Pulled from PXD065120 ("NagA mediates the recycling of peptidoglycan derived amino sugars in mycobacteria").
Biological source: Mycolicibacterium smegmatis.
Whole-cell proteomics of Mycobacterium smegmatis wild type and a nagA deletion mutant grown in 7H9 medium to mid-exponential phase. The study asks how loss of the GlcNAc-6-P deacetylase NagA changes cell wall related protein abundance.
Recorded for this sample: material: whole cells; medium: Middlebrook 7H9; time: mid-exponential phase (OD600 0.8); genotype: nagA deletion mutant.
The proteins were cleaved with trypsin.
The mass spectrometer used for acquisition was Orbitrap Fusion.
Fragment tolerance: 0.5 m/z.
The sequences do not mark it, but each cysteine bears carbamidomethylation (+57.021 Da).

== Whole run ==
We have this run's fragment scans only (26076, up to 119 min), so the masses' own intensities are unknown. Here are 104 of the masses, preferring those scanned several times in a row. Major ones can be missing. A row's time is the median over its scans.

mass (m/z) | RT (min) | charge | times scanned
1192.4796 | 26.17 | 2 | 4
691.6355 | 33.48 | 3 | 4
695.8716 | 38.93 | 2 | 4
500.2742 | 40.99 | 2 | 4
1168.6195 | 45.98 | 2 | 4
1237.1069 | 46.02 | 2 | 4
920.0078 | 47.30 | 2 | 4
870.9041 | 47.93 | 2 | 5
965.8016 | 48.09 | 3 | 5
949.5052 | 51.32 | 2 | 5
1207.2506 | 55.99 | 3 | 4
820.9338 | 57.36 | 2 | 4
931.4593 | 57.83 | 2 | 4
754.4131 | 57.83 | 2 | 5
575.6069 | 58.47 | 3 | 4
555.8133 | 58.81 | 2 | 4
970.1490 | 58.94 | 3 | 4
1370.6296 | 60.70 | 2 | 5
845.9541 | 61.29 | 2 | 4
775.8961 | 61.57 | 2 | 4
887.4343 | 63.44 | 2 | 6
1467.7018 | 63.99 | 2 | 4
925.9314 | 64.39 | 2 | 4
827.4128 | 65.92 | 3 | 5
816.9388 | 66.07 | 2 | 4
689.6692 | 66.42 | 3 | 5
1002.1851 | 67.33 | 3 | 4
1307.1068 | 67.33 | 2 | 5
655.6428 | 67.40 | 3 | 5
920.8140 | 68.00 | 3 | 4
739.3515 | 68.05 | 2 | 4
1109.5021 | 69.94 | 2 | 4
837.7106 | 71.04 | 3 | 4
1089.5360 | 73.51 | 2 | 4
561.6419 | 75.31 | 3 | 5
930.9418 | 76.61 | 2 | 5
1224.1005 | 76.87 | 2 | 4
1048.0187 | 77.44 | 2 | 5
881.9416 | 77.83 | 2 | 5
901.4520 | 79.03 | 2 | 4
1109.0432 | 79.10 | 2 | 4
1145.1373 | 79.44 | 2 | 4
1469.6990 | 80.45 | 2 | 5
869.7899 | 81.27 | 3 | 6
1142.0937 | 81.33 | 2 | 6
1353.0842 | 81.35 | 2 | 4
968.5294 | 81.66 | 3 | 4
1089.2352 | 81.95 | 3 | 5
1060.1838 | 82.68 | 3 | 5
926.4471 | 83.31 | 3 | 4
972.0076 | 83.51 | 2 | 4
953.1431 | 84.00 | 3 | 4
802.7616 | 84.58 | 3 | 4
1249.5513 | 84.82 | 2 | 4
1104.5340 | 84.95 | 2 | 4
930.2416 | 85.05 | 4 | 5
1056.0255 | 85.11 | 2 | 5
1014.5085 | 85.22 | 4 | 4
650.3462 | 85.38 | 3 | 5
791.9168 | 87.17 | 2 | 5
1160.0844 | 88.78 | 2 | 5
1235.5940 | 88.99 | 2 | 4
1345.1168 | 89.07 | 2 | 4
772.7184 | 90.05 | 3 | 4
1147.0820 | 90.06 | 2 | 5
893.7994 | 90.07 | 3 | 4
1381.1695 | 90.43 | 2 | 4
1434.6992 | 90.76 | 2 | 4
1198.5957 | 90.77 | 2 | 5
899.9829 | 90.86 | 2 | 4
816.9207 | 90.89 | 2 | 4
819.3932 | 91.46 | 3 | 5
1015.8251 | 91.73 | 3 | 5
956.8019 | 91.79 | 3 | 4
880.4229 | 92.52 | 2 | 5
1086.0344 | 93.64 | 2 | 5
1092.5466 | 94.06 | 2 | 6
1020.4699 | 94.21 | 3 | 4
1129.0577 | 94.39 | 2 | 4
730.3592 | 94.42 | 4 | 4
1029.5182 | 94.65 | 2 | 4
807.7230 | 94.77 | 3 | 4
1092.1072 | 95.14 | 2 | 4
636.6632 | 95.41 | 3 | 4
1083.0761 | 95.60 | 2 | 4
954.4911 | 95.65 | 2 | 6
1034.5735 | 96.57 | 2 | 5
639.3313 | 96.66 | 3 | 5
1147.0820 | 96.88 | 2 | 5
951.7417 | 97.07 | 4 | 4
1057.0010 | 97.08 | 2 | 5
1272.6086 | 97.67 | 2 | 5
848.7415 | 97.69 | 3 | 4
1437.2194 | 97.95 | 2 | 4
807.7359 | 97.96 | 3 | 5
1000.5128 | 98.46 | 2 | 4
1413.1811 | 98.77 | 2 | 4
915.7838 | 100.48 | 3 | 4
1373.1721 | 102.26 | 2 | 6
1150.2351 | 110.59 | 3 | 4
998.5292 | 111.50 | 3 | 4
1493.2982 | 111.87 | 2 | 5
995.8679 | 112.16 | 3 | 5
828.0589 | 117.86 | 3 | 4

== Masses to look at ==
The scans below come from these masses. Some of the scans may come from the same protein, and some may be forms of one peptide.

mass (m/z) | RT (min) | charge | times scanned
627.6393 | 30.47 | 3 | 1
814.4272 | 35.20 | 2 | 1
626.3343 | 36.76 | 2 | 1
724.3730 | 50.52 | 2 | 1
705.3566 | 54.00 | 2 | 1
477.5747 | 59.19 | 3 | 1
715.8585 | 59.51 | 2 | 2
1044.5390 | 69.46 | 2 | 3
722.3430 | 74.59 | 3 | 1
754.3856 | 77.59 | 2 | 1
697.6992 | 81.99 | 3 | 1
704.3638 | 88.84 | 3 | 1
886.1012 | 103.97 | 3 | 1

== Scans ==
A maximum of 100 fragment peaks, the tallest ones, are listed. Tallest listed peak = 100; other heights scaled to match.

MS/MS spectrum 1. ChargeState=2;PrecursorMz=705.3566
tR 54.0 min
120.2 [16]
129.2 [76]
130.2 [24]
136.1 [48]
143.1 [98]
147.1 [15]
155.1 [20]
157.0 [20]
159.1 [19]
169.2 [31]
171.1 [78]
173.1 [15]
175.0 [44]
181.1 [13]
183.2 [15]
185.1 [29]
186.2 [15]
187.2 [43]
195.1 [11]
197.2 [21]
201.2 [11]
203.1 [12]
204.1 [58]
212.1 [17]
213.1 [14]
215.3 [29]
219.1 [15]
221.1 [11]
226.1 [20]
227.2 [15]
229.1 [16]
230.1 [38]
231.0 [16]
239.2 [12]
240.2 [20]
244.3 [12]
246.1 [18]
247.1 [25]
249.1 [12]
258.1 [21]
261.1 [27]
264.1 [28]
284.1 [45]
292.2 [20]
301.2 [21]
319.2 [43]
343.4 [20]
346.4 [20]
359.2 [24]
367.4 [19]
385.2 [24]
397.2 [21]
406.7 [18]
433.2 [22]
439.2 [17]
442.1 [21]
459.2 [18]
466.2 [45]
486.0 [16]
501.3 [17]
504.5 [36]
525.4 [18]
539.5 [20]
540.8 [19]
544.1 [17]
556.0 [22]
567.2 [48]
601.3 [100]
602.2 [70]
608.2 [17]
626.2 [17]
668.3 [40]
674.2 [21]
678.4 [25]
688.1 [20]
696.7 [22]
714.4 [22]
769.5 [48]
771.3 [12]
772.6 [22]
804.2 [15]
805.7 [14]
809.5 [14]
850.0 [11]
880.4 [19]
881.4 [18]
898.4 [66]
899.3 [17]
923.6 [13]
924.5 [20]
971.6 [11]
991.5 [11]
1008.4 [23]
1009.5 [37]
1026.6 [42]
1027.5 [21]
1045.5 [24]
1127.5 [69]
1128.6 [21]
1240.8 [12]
Best match: QYFGTVIPAGDNK
Estimated probability: 0.90
Close rivals: n/a
Identified fragments:
y1: 147.1
y2: 261.1
y4: 433.2
y5: 504.5
y6: 601.3
y6^2+: 301.2
y7: 714.4
y10: 971.6
b2: 292.2
b3: 439.2
b7: 809.5
y1-H2O: 129.2
y3-NH3: 359.2
b6-H2O: 678.4
a2: 264.1
Imm-F: 120.2
Imm-Y: 136.1

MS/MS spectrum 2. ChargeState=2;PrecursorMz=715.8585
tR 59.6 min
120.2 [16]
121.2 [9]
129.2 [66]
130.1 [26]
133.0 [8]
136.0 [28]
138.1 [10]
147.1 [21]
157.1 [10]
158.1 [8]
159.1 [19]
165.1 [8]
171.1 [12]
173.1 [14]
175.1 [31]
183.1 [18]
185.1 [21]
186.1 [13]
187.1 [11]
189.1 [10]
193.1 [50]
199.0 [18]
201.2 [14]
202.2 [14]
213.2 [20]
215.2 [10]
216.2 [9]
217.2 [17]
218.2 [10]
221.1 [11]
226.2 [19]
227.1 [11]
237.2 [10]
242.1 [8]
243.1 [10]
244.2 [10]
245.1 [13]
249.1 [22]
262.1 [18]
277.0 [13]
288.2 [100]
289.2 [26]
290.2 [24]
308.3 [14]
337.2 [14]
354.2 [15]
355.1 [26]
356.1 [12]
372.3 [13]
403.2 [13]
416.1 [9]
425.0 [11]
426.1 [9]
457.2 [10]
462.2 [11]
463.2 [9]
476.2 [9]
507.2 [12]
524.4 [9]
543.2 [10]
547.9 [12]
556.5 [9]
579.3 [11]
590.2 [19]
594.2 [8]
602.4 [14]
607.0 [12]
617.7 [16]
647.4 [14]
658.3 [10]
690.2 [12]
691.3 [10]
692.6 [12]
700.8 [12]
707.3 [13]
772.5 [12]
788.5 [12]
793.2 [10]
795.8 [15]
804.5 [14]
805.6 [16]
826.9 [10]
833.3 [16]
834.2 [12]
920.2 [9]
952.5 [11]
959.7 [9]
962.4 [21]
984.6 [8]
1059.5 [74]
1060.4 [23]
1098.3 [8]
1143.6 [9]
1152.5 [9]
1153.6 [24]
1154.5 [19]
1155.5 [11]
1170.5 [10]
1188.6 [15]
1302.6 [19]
Best match: KNEPEWMLDIR
Estimated probability: 0.99
Close rivals: n/a
Identified fragments:
y1: 175.1
y2: 288.2
y3: 403.2
y5: 647.4
y6: 833.3
y7: 962.4
y8: 1059.5
y9: 1188.6
y10: 1302.6
b2: 243.1
b3: 372.3
b9: 1143.6
y1-H2O: 157.1
y9-H2O: 1170.5
b2-NH3: 226.2
b3-H2O: 354.2
b3-NH3: 355.1
a2: 215.2
Imm-W: 159.1
y8 isotope: 1060.4

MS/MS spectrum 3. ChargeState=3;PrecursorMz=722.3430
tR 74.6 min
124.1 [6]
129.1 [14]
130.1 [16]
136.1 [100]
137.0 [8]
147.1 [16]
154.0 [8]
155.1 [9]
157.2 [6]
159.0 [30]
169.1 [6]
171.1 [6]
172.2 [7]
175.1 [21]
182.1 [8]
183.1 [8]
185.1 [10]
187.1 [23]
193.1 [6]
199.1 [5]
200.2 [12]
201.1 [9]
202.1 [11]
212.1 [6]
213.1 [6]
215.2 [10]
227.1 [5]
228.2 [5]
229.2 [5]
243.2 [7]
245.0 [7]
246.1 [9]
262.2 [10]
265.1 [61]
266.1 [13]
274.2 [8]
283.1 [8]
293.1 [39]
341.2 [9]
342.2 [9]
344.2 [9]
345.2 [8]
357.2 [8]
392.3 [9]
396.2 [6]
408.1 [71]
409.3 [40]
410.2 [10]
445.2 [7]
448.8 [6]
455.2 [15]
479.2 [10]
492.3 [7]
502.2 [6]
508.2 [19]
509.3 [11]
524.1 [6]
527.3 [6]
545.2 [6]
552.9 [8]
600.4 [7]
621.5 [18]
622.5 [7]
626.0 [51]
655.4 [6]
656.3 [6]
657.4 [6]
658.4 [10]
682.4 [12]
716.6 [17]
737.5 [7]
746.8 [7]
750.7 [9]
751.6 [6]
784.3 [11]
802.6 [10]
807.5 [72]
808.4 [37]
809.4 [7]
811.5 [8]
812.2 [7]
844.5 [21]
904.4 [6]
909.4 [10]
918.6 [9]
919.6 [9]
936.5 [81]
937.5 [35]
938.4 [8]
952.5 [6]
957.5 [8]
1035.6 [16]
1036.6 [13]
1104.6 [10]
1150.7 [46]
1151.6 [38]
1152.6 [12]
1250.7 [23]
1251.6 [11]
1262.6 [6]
Best match: QAASWEELPEDIRNTYDK
Estimated probability: 0.99
Close rivals: n/a
Identified fragments:
y1: 147.1
y2: 262.2
y3^2+: 213.1
y7: 909.4
y10: 1250.7
y10^2+: 626.0
y11^2+: 682.4
y12^2+: 746.8
y14^2+: 904.4
b2: 200.2
b16^2+: 952.5
y1-H2O: 129.1
y1-NH3: 130.1
y3-NH3: 408.1
y4-H2O: 508.2
b2-H2O: 182.1
b4-NH3: 341.2
b7-H2O: 784.3
a2: 172.2
a3: 243.2
y7^2+ or y11^3+: 455.2
p-H2O^3+: 716.6
Imm-Y: 136.1
Imm-W: 159.0
y10 isotope: 1251.6

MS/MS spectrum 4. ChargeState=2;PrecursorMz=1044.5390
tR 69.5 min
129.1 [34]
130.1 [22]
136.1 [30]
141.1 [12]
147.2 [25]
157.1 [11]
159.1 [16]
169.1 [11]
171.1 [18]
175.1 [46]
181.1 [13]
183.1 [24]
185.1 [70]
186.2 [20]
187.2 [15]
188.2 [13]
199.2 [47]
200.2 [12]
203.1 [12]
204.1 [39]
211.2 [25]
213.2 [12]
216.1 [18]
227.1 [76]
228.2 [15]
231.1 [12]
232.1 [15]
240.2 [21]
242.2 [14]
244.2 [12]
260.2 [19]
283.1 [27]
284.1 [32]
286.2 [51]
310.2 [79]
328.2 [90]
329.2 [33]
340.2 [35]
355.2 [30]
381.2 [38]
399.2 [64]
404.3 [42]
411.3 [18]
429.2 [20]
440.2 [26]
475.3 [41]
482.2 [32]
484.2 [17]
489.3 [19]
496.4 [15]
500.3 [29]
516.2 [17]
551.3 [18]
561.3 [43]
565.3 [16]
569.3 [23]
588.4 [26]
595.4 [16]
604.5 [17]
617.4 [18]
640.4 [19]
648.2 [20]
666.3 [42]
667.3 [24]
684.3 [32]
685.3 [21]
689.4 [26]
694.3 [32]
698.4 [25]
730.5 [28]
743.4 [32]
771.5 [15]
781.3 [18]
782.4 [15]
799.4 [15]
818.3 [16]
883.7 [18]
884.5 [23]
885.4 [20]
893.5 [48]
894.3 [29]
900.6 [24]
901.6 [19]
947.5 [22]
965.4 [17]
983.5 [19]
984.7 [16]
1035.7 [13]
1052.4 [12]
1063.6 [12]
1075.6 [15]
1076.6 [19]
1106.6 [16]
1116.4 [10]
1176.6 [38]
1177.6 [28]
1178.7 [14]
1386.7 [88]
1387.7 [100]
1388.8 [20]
Best match: TTTPETAPLTQEETIASLGK
Estimated probability: 0.99
Close rivals: n/a
Identified fragments:
y1: 147.2
y2: 204.1
y4: 404.3
y5: 475.3
y6: 588.4
y7: 689.4
y8: 818.3
y9: 947.5
y10: 1075.6
y11: 1176.6
y13: 1386.7
y17^2+: 893.5
b2: 203.1
b8: 799.4
y1-H2O: 129.1
b2-H2O: 185.1
b3-H2O: 286.2
b7-H2O: 684.3
b8-H2O: 781.3
a2: 175.1
p-H2O^2+: 1035.7
y11 isotope: 1177.6

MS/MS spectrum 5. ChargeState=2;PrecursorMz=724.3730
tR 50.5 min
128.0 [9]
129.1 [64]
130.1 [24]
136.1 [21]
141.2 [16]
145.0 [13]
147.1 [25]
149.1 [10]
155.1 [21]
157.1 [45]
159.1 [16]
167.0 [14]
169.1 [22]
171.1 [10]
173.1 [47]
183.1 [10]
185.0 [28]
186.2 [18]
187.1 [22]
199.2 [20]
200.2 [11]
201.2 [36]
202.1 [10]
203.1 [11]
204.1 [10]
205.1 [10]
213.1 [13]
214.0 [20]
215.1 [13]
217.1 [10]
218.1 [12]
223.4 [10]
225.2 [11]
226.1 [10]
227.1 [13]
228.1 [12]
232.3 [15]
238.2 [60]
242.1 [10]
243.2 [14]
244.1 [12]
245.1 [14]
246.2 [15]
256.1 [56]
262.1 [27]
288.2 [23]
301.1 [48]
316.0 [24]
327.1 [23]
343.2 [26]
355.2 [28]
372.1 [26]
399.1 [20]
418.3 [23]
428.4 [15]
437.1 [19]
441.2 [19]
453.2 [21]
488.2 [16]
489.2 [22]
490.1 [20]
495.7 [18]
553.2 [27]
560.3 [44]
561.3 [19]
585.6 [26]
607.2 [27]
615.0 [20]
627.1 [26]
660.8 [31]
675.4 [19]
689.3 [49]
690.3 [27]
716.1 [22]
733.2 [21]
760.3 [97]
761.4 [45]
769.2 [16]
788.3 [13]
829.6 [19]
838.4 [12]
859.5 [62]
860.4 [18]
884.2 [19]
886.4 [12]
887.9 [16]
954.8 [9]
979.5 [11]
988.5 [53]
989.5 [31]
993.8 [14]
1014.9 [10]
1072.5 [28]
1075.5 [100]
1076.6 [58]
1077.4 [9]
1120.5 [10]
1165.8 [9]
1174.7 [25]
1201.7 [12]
Best match: ATTVSEVAEAAGVSR
Estimated probability: 0.99
Close rivals: n/a
Identified fragments:
y2: 262.1
y4: 418.3
y5: 489.2
y6: 560.3
y7: 689.3
y8: 760.3
y9: 859.5
y10: 988.5
y11: 1075.5
y12: 1174.7
b2: 173.1
y1-H2O: 157.1
y2-NH3: 245.1
y3-H2O: 343.2
b2-H2O: 155.1
b3-H2O: 256.1
b4-H2O: 355.2
a2: 145.0
a3: 246.2
y7 isotope: 690.3
y8 isotope: 761.4
y9 isotope: 860.4
y10 isotope: 989.5
y11 isotope: 1076.6

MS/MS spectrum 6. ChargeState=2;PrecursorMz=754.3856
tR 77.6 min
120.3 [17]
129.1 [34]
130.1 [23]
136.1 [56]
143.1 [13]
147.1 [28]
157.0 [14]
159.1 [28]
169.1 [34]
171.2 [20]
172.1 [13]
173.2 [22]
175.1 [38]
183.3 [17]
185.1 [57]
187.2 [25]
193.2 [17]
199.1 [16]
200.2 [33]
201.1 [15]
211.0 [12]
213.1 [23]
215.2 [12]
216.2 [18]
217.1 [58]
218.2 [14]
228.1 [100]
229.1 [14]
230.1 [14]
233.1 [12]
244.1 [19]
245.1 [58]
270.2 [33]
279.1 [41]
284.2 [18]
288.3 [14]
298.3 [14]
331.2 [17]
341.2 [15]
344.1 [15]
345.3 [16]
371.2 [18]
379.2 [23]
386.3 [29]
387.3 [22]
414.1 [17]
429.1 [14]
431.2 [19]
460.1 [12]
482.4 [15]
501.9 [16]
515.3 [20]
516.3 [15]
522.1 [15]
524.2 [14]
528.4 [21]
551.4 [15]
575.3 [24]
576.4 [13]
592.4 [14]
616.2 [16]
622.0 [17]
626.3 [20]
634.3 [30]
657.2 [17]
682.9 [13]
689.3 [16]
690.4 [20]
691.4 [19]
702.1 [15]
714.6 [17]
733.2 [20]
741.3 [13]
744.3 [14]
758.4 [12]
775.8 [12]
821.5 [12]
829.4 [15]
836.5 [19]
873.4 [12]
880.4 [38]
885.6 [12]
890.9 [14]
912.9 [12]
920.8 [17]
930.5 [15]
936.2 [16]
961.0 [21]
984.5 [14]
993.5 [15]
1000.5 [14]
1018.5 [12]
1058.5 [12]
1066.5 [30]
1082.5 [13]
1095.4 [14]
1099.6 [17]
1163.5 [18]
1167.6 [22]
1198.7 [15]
Best match: INLTSVFVDDQEK
Estimated probability: 0.99
Close rivals: n/a
Identified fragments:
y1: 147.1
y5: 634.3
y6: 733.2
y7: 880.4
y9: 1066.5
y10: 1167.6
b2: 228.1
b3: 341.2
y1-H2O: 129.1
b2-NH3: 211.0
a2: 200.2

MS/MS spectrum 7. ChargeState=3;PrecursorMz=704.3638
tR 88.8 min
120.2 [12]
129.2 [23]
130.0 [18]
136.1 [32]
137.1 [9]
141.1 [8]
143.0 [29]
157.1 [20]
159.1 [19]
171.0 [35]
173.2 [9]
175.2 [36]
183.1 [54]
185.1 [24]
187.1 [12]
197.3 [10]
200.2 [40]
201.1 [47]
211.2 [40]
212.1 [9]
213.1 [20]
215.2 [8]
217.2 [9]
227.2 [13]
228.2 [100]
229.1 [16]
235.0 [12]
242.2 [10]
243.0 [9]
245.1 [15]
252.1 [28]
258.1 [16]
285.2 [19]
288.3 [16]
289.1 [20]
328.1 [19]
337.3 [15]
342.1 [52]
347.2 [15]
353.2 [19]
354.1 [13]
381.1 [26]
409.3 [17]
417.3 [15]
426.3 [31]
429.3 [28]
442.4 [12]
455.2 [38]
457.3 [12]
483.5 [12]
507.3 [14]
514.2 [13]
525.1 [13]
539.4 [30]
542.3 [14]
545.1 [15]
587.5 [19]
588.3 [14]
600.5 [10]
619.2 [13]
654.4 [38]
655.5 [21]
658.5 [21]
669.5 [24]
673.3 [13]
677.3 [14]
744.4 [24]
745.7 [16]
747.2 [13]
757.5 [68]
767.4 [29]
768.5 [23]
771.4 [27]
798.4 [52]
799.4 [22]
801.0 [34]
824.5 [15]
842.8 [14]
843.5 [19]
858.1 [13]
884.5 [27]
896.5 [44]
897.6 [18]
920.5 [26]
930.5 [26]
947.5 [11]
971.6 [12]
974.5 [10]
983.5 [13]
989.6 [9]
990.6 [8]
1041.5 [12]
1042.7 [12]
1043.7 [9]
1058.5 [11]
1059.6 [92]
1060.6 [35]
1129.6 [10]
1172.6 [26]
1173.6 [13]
Best match: INLGLSPDEIYELDLHNR
Estimated probability: 0.99
Close rivals: n/a
Identified fragments:
y1: 175.2
y2: 289.1
y3: 426.3
y4: 539.4
y5: 654.4
y6: 767.4
y7: 896.5
y8: 1059.6
y9: 1172.6
y12^2+: 757.5
y13^2+: 801.0
b2: 228.2
b15^2+: 843.5
y3-NH3: 409.3
b2-NH3: 211.2
a2: 200.2
Imm-Y: 136.1
y5 isotope: 655.5
y7 isotope: 897.6
y8 isotope: 1060.6
y9 isotope: 1173.6

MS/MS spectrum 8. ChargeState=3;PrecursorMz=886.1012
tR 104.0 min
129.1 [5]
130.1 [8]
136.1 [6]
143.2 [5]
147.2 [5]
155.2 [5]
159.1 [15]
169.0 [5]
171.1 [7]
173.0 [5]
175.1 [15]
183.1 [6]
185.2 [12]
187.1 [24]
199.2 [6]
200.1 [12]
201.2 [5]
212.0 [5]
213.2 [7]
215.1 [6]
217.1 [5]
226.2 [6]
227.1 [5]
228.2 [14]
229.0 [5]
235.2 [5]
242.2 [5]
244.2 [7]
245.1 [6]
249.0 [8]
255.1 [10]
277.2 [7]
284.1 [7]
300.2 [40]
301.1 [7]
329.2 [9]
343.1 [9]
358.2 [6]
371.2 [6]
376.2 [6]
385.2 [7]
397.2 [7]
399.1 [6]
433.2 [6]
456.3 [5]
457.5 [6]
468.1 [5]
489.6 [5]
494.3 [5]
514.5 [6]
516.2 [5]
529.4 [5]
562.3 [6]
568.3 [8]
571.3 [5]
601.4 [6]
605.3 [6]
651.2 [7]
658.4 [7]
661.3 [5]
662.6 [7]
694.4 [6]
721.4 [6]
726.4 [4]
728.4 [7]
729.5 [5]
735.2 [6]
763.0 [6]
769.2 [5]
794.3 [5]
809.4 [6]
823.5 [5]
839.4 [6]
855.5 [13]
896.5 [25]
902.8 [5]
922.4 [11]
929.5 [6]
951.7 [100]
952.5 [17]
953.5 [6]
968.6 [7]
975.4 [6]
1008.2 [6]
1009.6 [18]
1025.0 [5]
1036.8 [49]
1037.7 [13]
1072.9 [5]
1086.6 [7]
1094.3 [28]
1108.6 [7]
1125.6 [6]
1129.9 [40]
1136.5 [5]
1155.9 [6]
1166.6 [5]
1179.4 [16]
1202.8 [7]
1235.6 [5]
Best match: DALVADGIPFTSFAVDDVEAEYRR
Estimated probability: 0.99
Close rivals: n/a
Identified fragments:
y1: 175.1
y3: 494.3
y7: 922.4
y16^2+: 951.7
y18^2+: 1036.8
y19^2+: 1094.3
y20^2+: 1129.9
y21^2+: 1179.4
y22^2+: 1235.6
b2: 187.1
b3: 300.2
b4: 399.1
b4^2+: 200.1
y4-H2O: 605.3
a2: 159.1
Imm-Y: 136.1

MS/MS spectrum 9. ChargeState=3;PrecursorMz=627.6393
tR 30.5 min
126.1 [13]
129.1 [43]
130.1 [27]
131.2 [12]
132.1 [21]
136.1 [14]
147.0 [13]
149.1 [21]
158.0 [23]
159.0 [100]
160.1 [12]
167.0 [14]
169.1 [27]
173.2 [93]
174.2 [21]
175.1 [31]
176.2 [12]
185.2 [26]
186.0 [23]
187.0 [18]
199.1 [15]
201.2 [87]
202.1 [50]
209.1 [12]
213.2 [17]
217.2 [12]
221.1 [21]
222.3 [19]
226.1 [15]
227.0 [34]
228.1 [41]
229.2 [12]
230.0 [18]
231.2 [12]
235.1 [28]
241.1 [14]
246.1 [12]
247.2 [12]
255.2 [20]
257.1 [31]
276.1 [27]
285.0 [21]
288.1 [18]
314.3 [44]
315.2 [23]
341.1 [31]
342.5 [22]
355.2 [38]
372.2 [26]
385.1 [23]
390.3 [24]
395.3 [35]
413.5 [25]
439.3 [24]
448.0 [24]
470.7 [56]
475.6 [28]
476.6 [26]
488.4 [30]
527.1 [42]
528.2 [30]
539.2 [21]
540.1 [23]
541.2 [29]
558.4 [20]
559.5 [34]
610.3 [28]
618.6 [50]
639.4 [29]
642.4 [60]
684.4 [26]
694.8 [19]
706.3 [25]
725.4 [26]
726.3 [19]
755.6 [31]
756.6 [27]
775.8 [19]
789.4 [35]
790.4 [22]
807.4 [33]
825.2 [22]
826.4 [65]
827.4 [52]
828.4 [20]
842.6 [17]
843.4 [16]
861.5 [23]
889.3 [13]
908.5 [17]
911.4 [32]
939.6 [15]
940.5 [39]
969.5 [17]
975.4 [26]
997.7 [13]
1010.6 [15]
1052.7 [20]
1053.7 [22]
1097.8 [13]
Best match: VTM(+15.99)KYPAVWM(+15.99)TGEHAK
Estimated probability: 0.99
Close rivals: n/a
Identified fragments:
y1: 147.0
y3: 355.2
y6: 642.4
y7: 789.4
y8: 975.4
y8^2+: 488.4
b2: 201.2
b5: 639.4
b7: 807.4
y1-H2O: 129.1
a2: 173.2
Imm-Y: 136.1
Imm-W: 159.0
y7 isotope: 790.4

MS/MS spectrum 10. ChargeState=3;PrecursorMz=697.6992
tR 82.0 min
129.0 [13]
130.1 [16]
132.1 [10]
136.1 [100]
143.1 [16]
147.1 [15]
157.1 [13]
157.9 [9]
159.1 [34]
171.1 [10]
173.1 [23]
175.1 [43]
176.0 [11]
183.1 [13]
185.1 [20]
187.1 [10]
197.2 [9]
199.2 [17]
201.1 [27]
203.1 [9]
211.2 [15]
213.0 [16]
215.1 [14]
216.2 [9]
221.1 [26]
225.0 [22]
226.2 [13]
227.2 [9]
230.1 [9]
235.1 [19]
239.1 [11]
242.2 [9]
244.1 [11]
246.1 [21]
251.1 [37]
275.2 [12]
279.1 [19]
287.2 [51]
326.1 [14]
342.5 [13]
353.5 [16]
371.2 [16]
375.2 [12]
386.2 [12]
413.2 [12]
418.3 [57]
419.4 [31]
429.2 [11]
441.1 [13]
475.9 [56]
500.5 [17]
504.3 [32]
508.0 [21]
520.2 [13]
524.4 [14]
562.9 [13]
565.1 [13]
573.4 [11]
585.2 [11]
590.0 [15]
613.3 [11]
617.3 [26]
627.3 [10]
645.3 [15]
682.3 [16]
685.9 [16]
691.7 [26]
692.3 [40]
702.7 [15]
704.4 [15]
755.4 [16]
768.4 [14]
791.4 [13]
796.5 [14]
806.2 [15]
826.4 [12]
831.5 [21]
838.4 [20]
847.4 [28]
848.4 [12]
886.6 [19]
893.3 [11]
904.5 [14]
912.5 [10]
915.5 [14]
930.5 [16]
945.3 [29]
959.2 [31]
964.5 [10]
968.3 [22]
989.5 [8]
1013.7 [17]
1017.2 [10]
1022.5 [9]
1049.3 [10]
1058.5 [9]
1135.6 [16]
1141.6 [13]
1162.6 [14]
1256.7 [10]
Best match: RITELAAALSDDFDRLER
Estimated probability: 0.99
Close rivals: n/a
Identified fragments:
y1: 175.1
y4: 573.4
y6^2+: 418.3
y7^2+: 475.9
y12^2+: 704.4
y14^2+: 796.5
y17^2+: 968.3
b2^2+: 136.1
b3: 371.2
b5: 613.3
b7: 755.4
b8: 826.4
b11: 1141.6
b12: 1256.7
b13^2+: 702.7
b17^2+: 959.2
a1: 129.0
a2: 242.2
y4^2+ or y2-NH3: 287.2

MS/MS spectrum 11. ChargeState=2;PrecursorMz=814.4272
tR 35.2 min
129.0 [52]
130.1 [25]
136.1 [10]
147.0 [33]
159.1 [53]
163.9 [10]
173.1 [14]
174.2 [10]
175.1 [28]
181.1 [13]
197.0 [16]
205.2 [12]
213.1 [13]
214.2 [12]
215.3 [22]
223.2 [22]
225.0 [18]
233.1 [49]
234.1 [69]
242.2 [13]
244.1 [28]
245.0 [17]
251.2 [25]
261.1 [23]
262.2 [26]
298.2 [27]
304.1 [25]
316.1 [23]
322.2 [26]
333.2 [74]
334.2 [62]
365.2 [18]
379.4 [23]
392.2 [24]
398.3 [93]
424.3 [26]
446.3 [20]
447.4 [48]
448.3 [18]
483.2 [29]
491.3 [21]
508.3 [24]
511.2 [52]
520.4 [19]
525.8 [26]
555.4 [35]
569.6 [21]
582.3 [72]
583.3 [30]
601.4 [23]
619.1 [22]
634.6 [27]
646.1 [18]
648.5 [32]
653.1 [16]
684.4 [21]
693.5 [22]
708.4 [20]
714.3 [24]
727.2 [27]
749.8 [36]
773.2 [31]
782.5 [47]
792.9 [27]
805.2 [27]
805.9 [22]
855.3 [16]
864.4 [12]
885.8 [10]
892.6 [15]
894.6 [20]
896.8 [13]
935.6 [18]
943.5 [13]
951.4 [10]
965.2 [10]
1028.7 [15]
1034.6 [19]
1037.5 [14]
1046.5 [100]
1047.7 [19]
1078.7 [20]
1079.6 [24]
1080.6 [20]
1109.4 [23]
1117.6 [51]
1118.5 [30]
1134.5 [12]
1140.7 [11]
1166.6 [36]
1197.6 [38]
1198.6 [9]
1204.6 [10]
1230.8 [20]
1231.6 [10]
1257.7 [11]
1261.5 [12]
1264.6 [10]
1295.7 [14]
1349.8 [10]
Best match: M(+15.99)LHLAPNTSSNIVSK
Estimated probability: 0.99
Close rivals: n/a
Identified fragments:
y1: 147.0
y2: 234.1
y3: 333.2
y4: 446.3
y10: 1046.5
y11: 1117.6
y12: 1230.8
y13^2+: 684.4
b2: 261.1
b3: 398.3
b4: 511.2
b5: 582.3
b8: 894.6
b12: 1295.7
b12^2+: 648.5
y1-H2O: 129.0
y3-NH3: 316.1
a2: 233.1
a4: 483.2
b5 isotope: 583.3
y10 isotope: 1047.7
y11 isotope: 1118.5

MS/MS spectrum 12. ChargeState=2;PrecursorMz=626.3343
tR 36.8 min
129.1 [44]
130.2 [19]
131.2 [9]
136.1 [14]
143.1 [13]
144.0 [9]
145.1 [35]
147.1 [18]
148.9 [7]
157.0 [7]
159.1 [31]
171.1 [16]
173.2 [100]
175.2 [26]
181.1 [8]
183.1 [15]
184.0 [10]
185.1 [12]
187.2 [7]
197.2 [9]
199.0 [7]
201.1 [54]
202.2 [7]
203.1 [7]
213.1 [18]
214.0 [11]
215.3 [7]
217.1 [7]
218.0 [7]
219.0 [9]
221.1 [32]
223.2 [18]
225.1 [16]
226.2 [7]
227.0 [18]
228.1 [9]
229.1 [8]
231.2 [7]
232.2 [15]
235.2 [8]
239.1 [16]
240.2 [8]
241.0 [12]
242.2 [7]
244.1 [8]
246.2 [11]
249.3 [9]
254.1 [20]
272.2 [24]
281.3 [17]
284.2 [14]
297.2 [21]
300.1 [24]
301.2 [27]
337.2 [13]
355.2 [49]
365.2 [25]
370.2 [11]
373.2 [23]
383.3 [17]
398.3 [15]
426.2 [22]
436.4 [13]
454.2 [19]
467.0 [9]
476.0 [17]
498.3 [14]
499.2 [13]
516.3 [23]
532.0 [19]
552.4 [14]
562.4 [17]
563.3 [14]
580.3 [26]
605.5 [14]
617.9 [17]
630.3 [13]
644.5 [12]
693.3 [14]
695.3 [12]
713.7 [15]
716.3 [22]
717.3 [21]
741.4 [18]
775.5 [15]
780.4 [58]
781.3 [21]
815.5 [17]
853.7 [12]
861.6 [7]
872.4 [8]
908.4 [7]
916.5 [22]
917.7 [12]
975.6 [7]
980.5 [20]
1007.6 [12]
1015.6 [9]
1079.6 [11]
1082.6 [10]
Best match: TAVTVSLGSAM(+15.99)AK
Estimated probability: 0.99
Close rivals: n/a
Identified fragments:
y1: 147.1
y3: 365.2
y6: 580.3
y7: 693.3
y8: 780.4
y10: 980.5
y11: 1079.6
b2: 173.2
b3: 272.2
b4: 373.2
y1-H2O: 129.1
y2-NH3: 201.1
y9-H2O: 861.6
b3-H2O: 254.1
b4-H2O: 355.2
b5-H2O: 454.2
a2: 145.1
a3: 244.1
y8 isotope: 781.3

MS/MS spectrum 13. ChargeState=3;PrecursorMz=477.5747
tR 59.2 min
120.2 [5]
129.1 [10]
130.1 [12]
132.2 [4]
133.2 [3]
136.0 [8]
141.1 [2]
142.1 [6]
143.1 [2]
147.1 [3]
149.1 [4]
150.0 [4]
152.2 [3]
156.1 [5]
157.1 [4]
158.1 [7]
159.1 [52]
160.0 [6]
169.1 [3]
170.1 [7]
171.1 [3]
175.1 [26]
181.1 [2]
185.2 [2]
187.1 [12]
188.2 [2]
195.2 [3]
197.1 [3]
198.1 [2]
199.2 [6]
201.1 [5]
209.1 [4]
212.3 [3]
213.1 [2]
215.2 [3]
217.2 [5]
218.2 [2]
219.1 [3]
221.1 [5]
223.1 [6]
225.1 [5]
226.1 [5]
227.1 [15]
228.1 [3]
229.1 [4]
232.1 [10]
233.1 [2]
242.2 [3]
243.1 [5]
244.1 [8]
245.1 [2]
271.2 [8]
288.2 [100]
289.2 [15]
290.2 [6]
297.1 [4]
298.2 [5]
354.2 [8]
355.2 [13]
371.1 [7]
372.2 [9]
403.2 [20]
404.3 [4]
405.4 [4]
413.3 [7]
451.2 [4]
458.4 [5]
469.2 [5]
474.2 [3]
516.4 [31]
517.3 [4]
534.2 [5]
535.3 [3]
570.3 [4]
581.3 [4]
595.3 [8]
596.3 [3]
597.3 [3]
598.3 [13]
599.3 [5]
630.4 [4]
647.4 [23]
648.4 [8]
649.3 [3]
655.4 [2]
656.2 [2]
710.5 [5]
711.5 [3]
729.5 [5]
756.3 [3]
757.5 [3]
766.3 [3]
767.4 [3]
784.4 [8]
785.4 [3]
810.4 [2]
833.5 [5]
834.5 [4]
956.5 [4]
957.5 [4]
Same neutral mass as scan 2, in a different charge state and at about the same time. Recurring here: scan 2's b2, b3, y1, y2, y3, y5 and y6.
Best match: KNEPEWMLDIR
Estimated probability: 0.99
Close rivals: n/a
Identified fragments:
y1: 175.1
y2: 288.2
y3: 403.2
y4: 516.4
y5: 647.4
y6: 833.5
b2: 243.1
b3: 372.2
b4: 469.2
b5: 598.3
b6: 784.4
b3-H2O: 354.2
b3-NH3: 355.2
b4-H2O: 451.2
Imm-W: 159.1
y3 isotope: 404.3
y4 isotope: 517.3
b5 isotope: 599.3
y5 isotope: 648.4
b6 isotope: 785.4

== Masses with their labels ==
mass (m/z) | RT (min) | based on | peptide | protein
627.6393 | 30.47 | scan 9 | VTM(+15.99)KYPAVWM(+15.99)TGEHAK | sufB
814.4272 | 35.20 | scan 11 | M(+15.99)LHLAPNTSSNIVSK | sufB
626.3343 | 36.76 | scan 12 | TAVTVSLGSAM(+15.99)AK | CobQ/CobB/MinD/ParA nucleotide binding domain-containing protein (A0QNJ7)
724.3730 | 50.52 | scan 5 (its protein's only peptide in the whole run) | ATTVSEVAEAAGVSR | Transcriptional regulator (A0R217) (rests on one peptide)
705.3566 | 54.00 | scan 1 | QYFGTVIPAGDNK | sufB
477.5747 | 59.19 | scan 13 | KNEPEWMLDIR | sufB
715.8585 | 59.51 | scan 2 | KNEPEWMLDIR | sufB
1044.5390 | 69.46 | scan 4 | TTTPETAPLTQEETIASLGK | sufB
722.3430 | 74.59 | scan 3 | QAASWEELPEDIRNTYDK | sufB
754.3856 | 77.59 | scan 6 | INLTSVFVDDQEK | Glyoxalase/bleomycin resistance protein/dioxygenase (I7FSY6)
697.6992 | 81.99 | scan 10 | RITELAAALSDDFDRLER | CobQ/CobB/MinD/ParA nucleotide binding domain-containing protein (A0QNJ7)
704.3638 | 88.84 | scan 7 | INLGLSPDEIYELDLHNR | CobQ/CobB/MinD/ParA nucleotide binding domain-containing protein (A0QNJ7)
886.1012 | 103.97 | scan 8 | DALVADGIPFTSFAVDDVEAEYRR | Glyoxalase/bleomycin resistance protein/dioxygenase (I7FSY6)

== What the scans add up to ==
- Scans 1, 2, 3, 4, 9, 11 and 13: 6 peptides of FeS assembly protein SufB (sufB, A0QWZ9). These scans cover residues 2-21, 52-62, 99-116, 171-183, 307-322 and 343-357 of its 477 residues.
- Scans 6 and 8: 2 peptides of Glyoxalase/bleomycin resistance protein/dioxygenase (MSMEI_5528, I7FSY6). These scans cover residues 3-15 and 68-91 of its 128 residues.
- Scans 7, 10 and 12: 3 peptides of CobQ/CobB/MinD/ParA nucleotide binding domain-containing protein (MSMEG_0067, A0QNJ7). These scans cover residues 199-216, 239-251 and 456-473 of its 474 residues.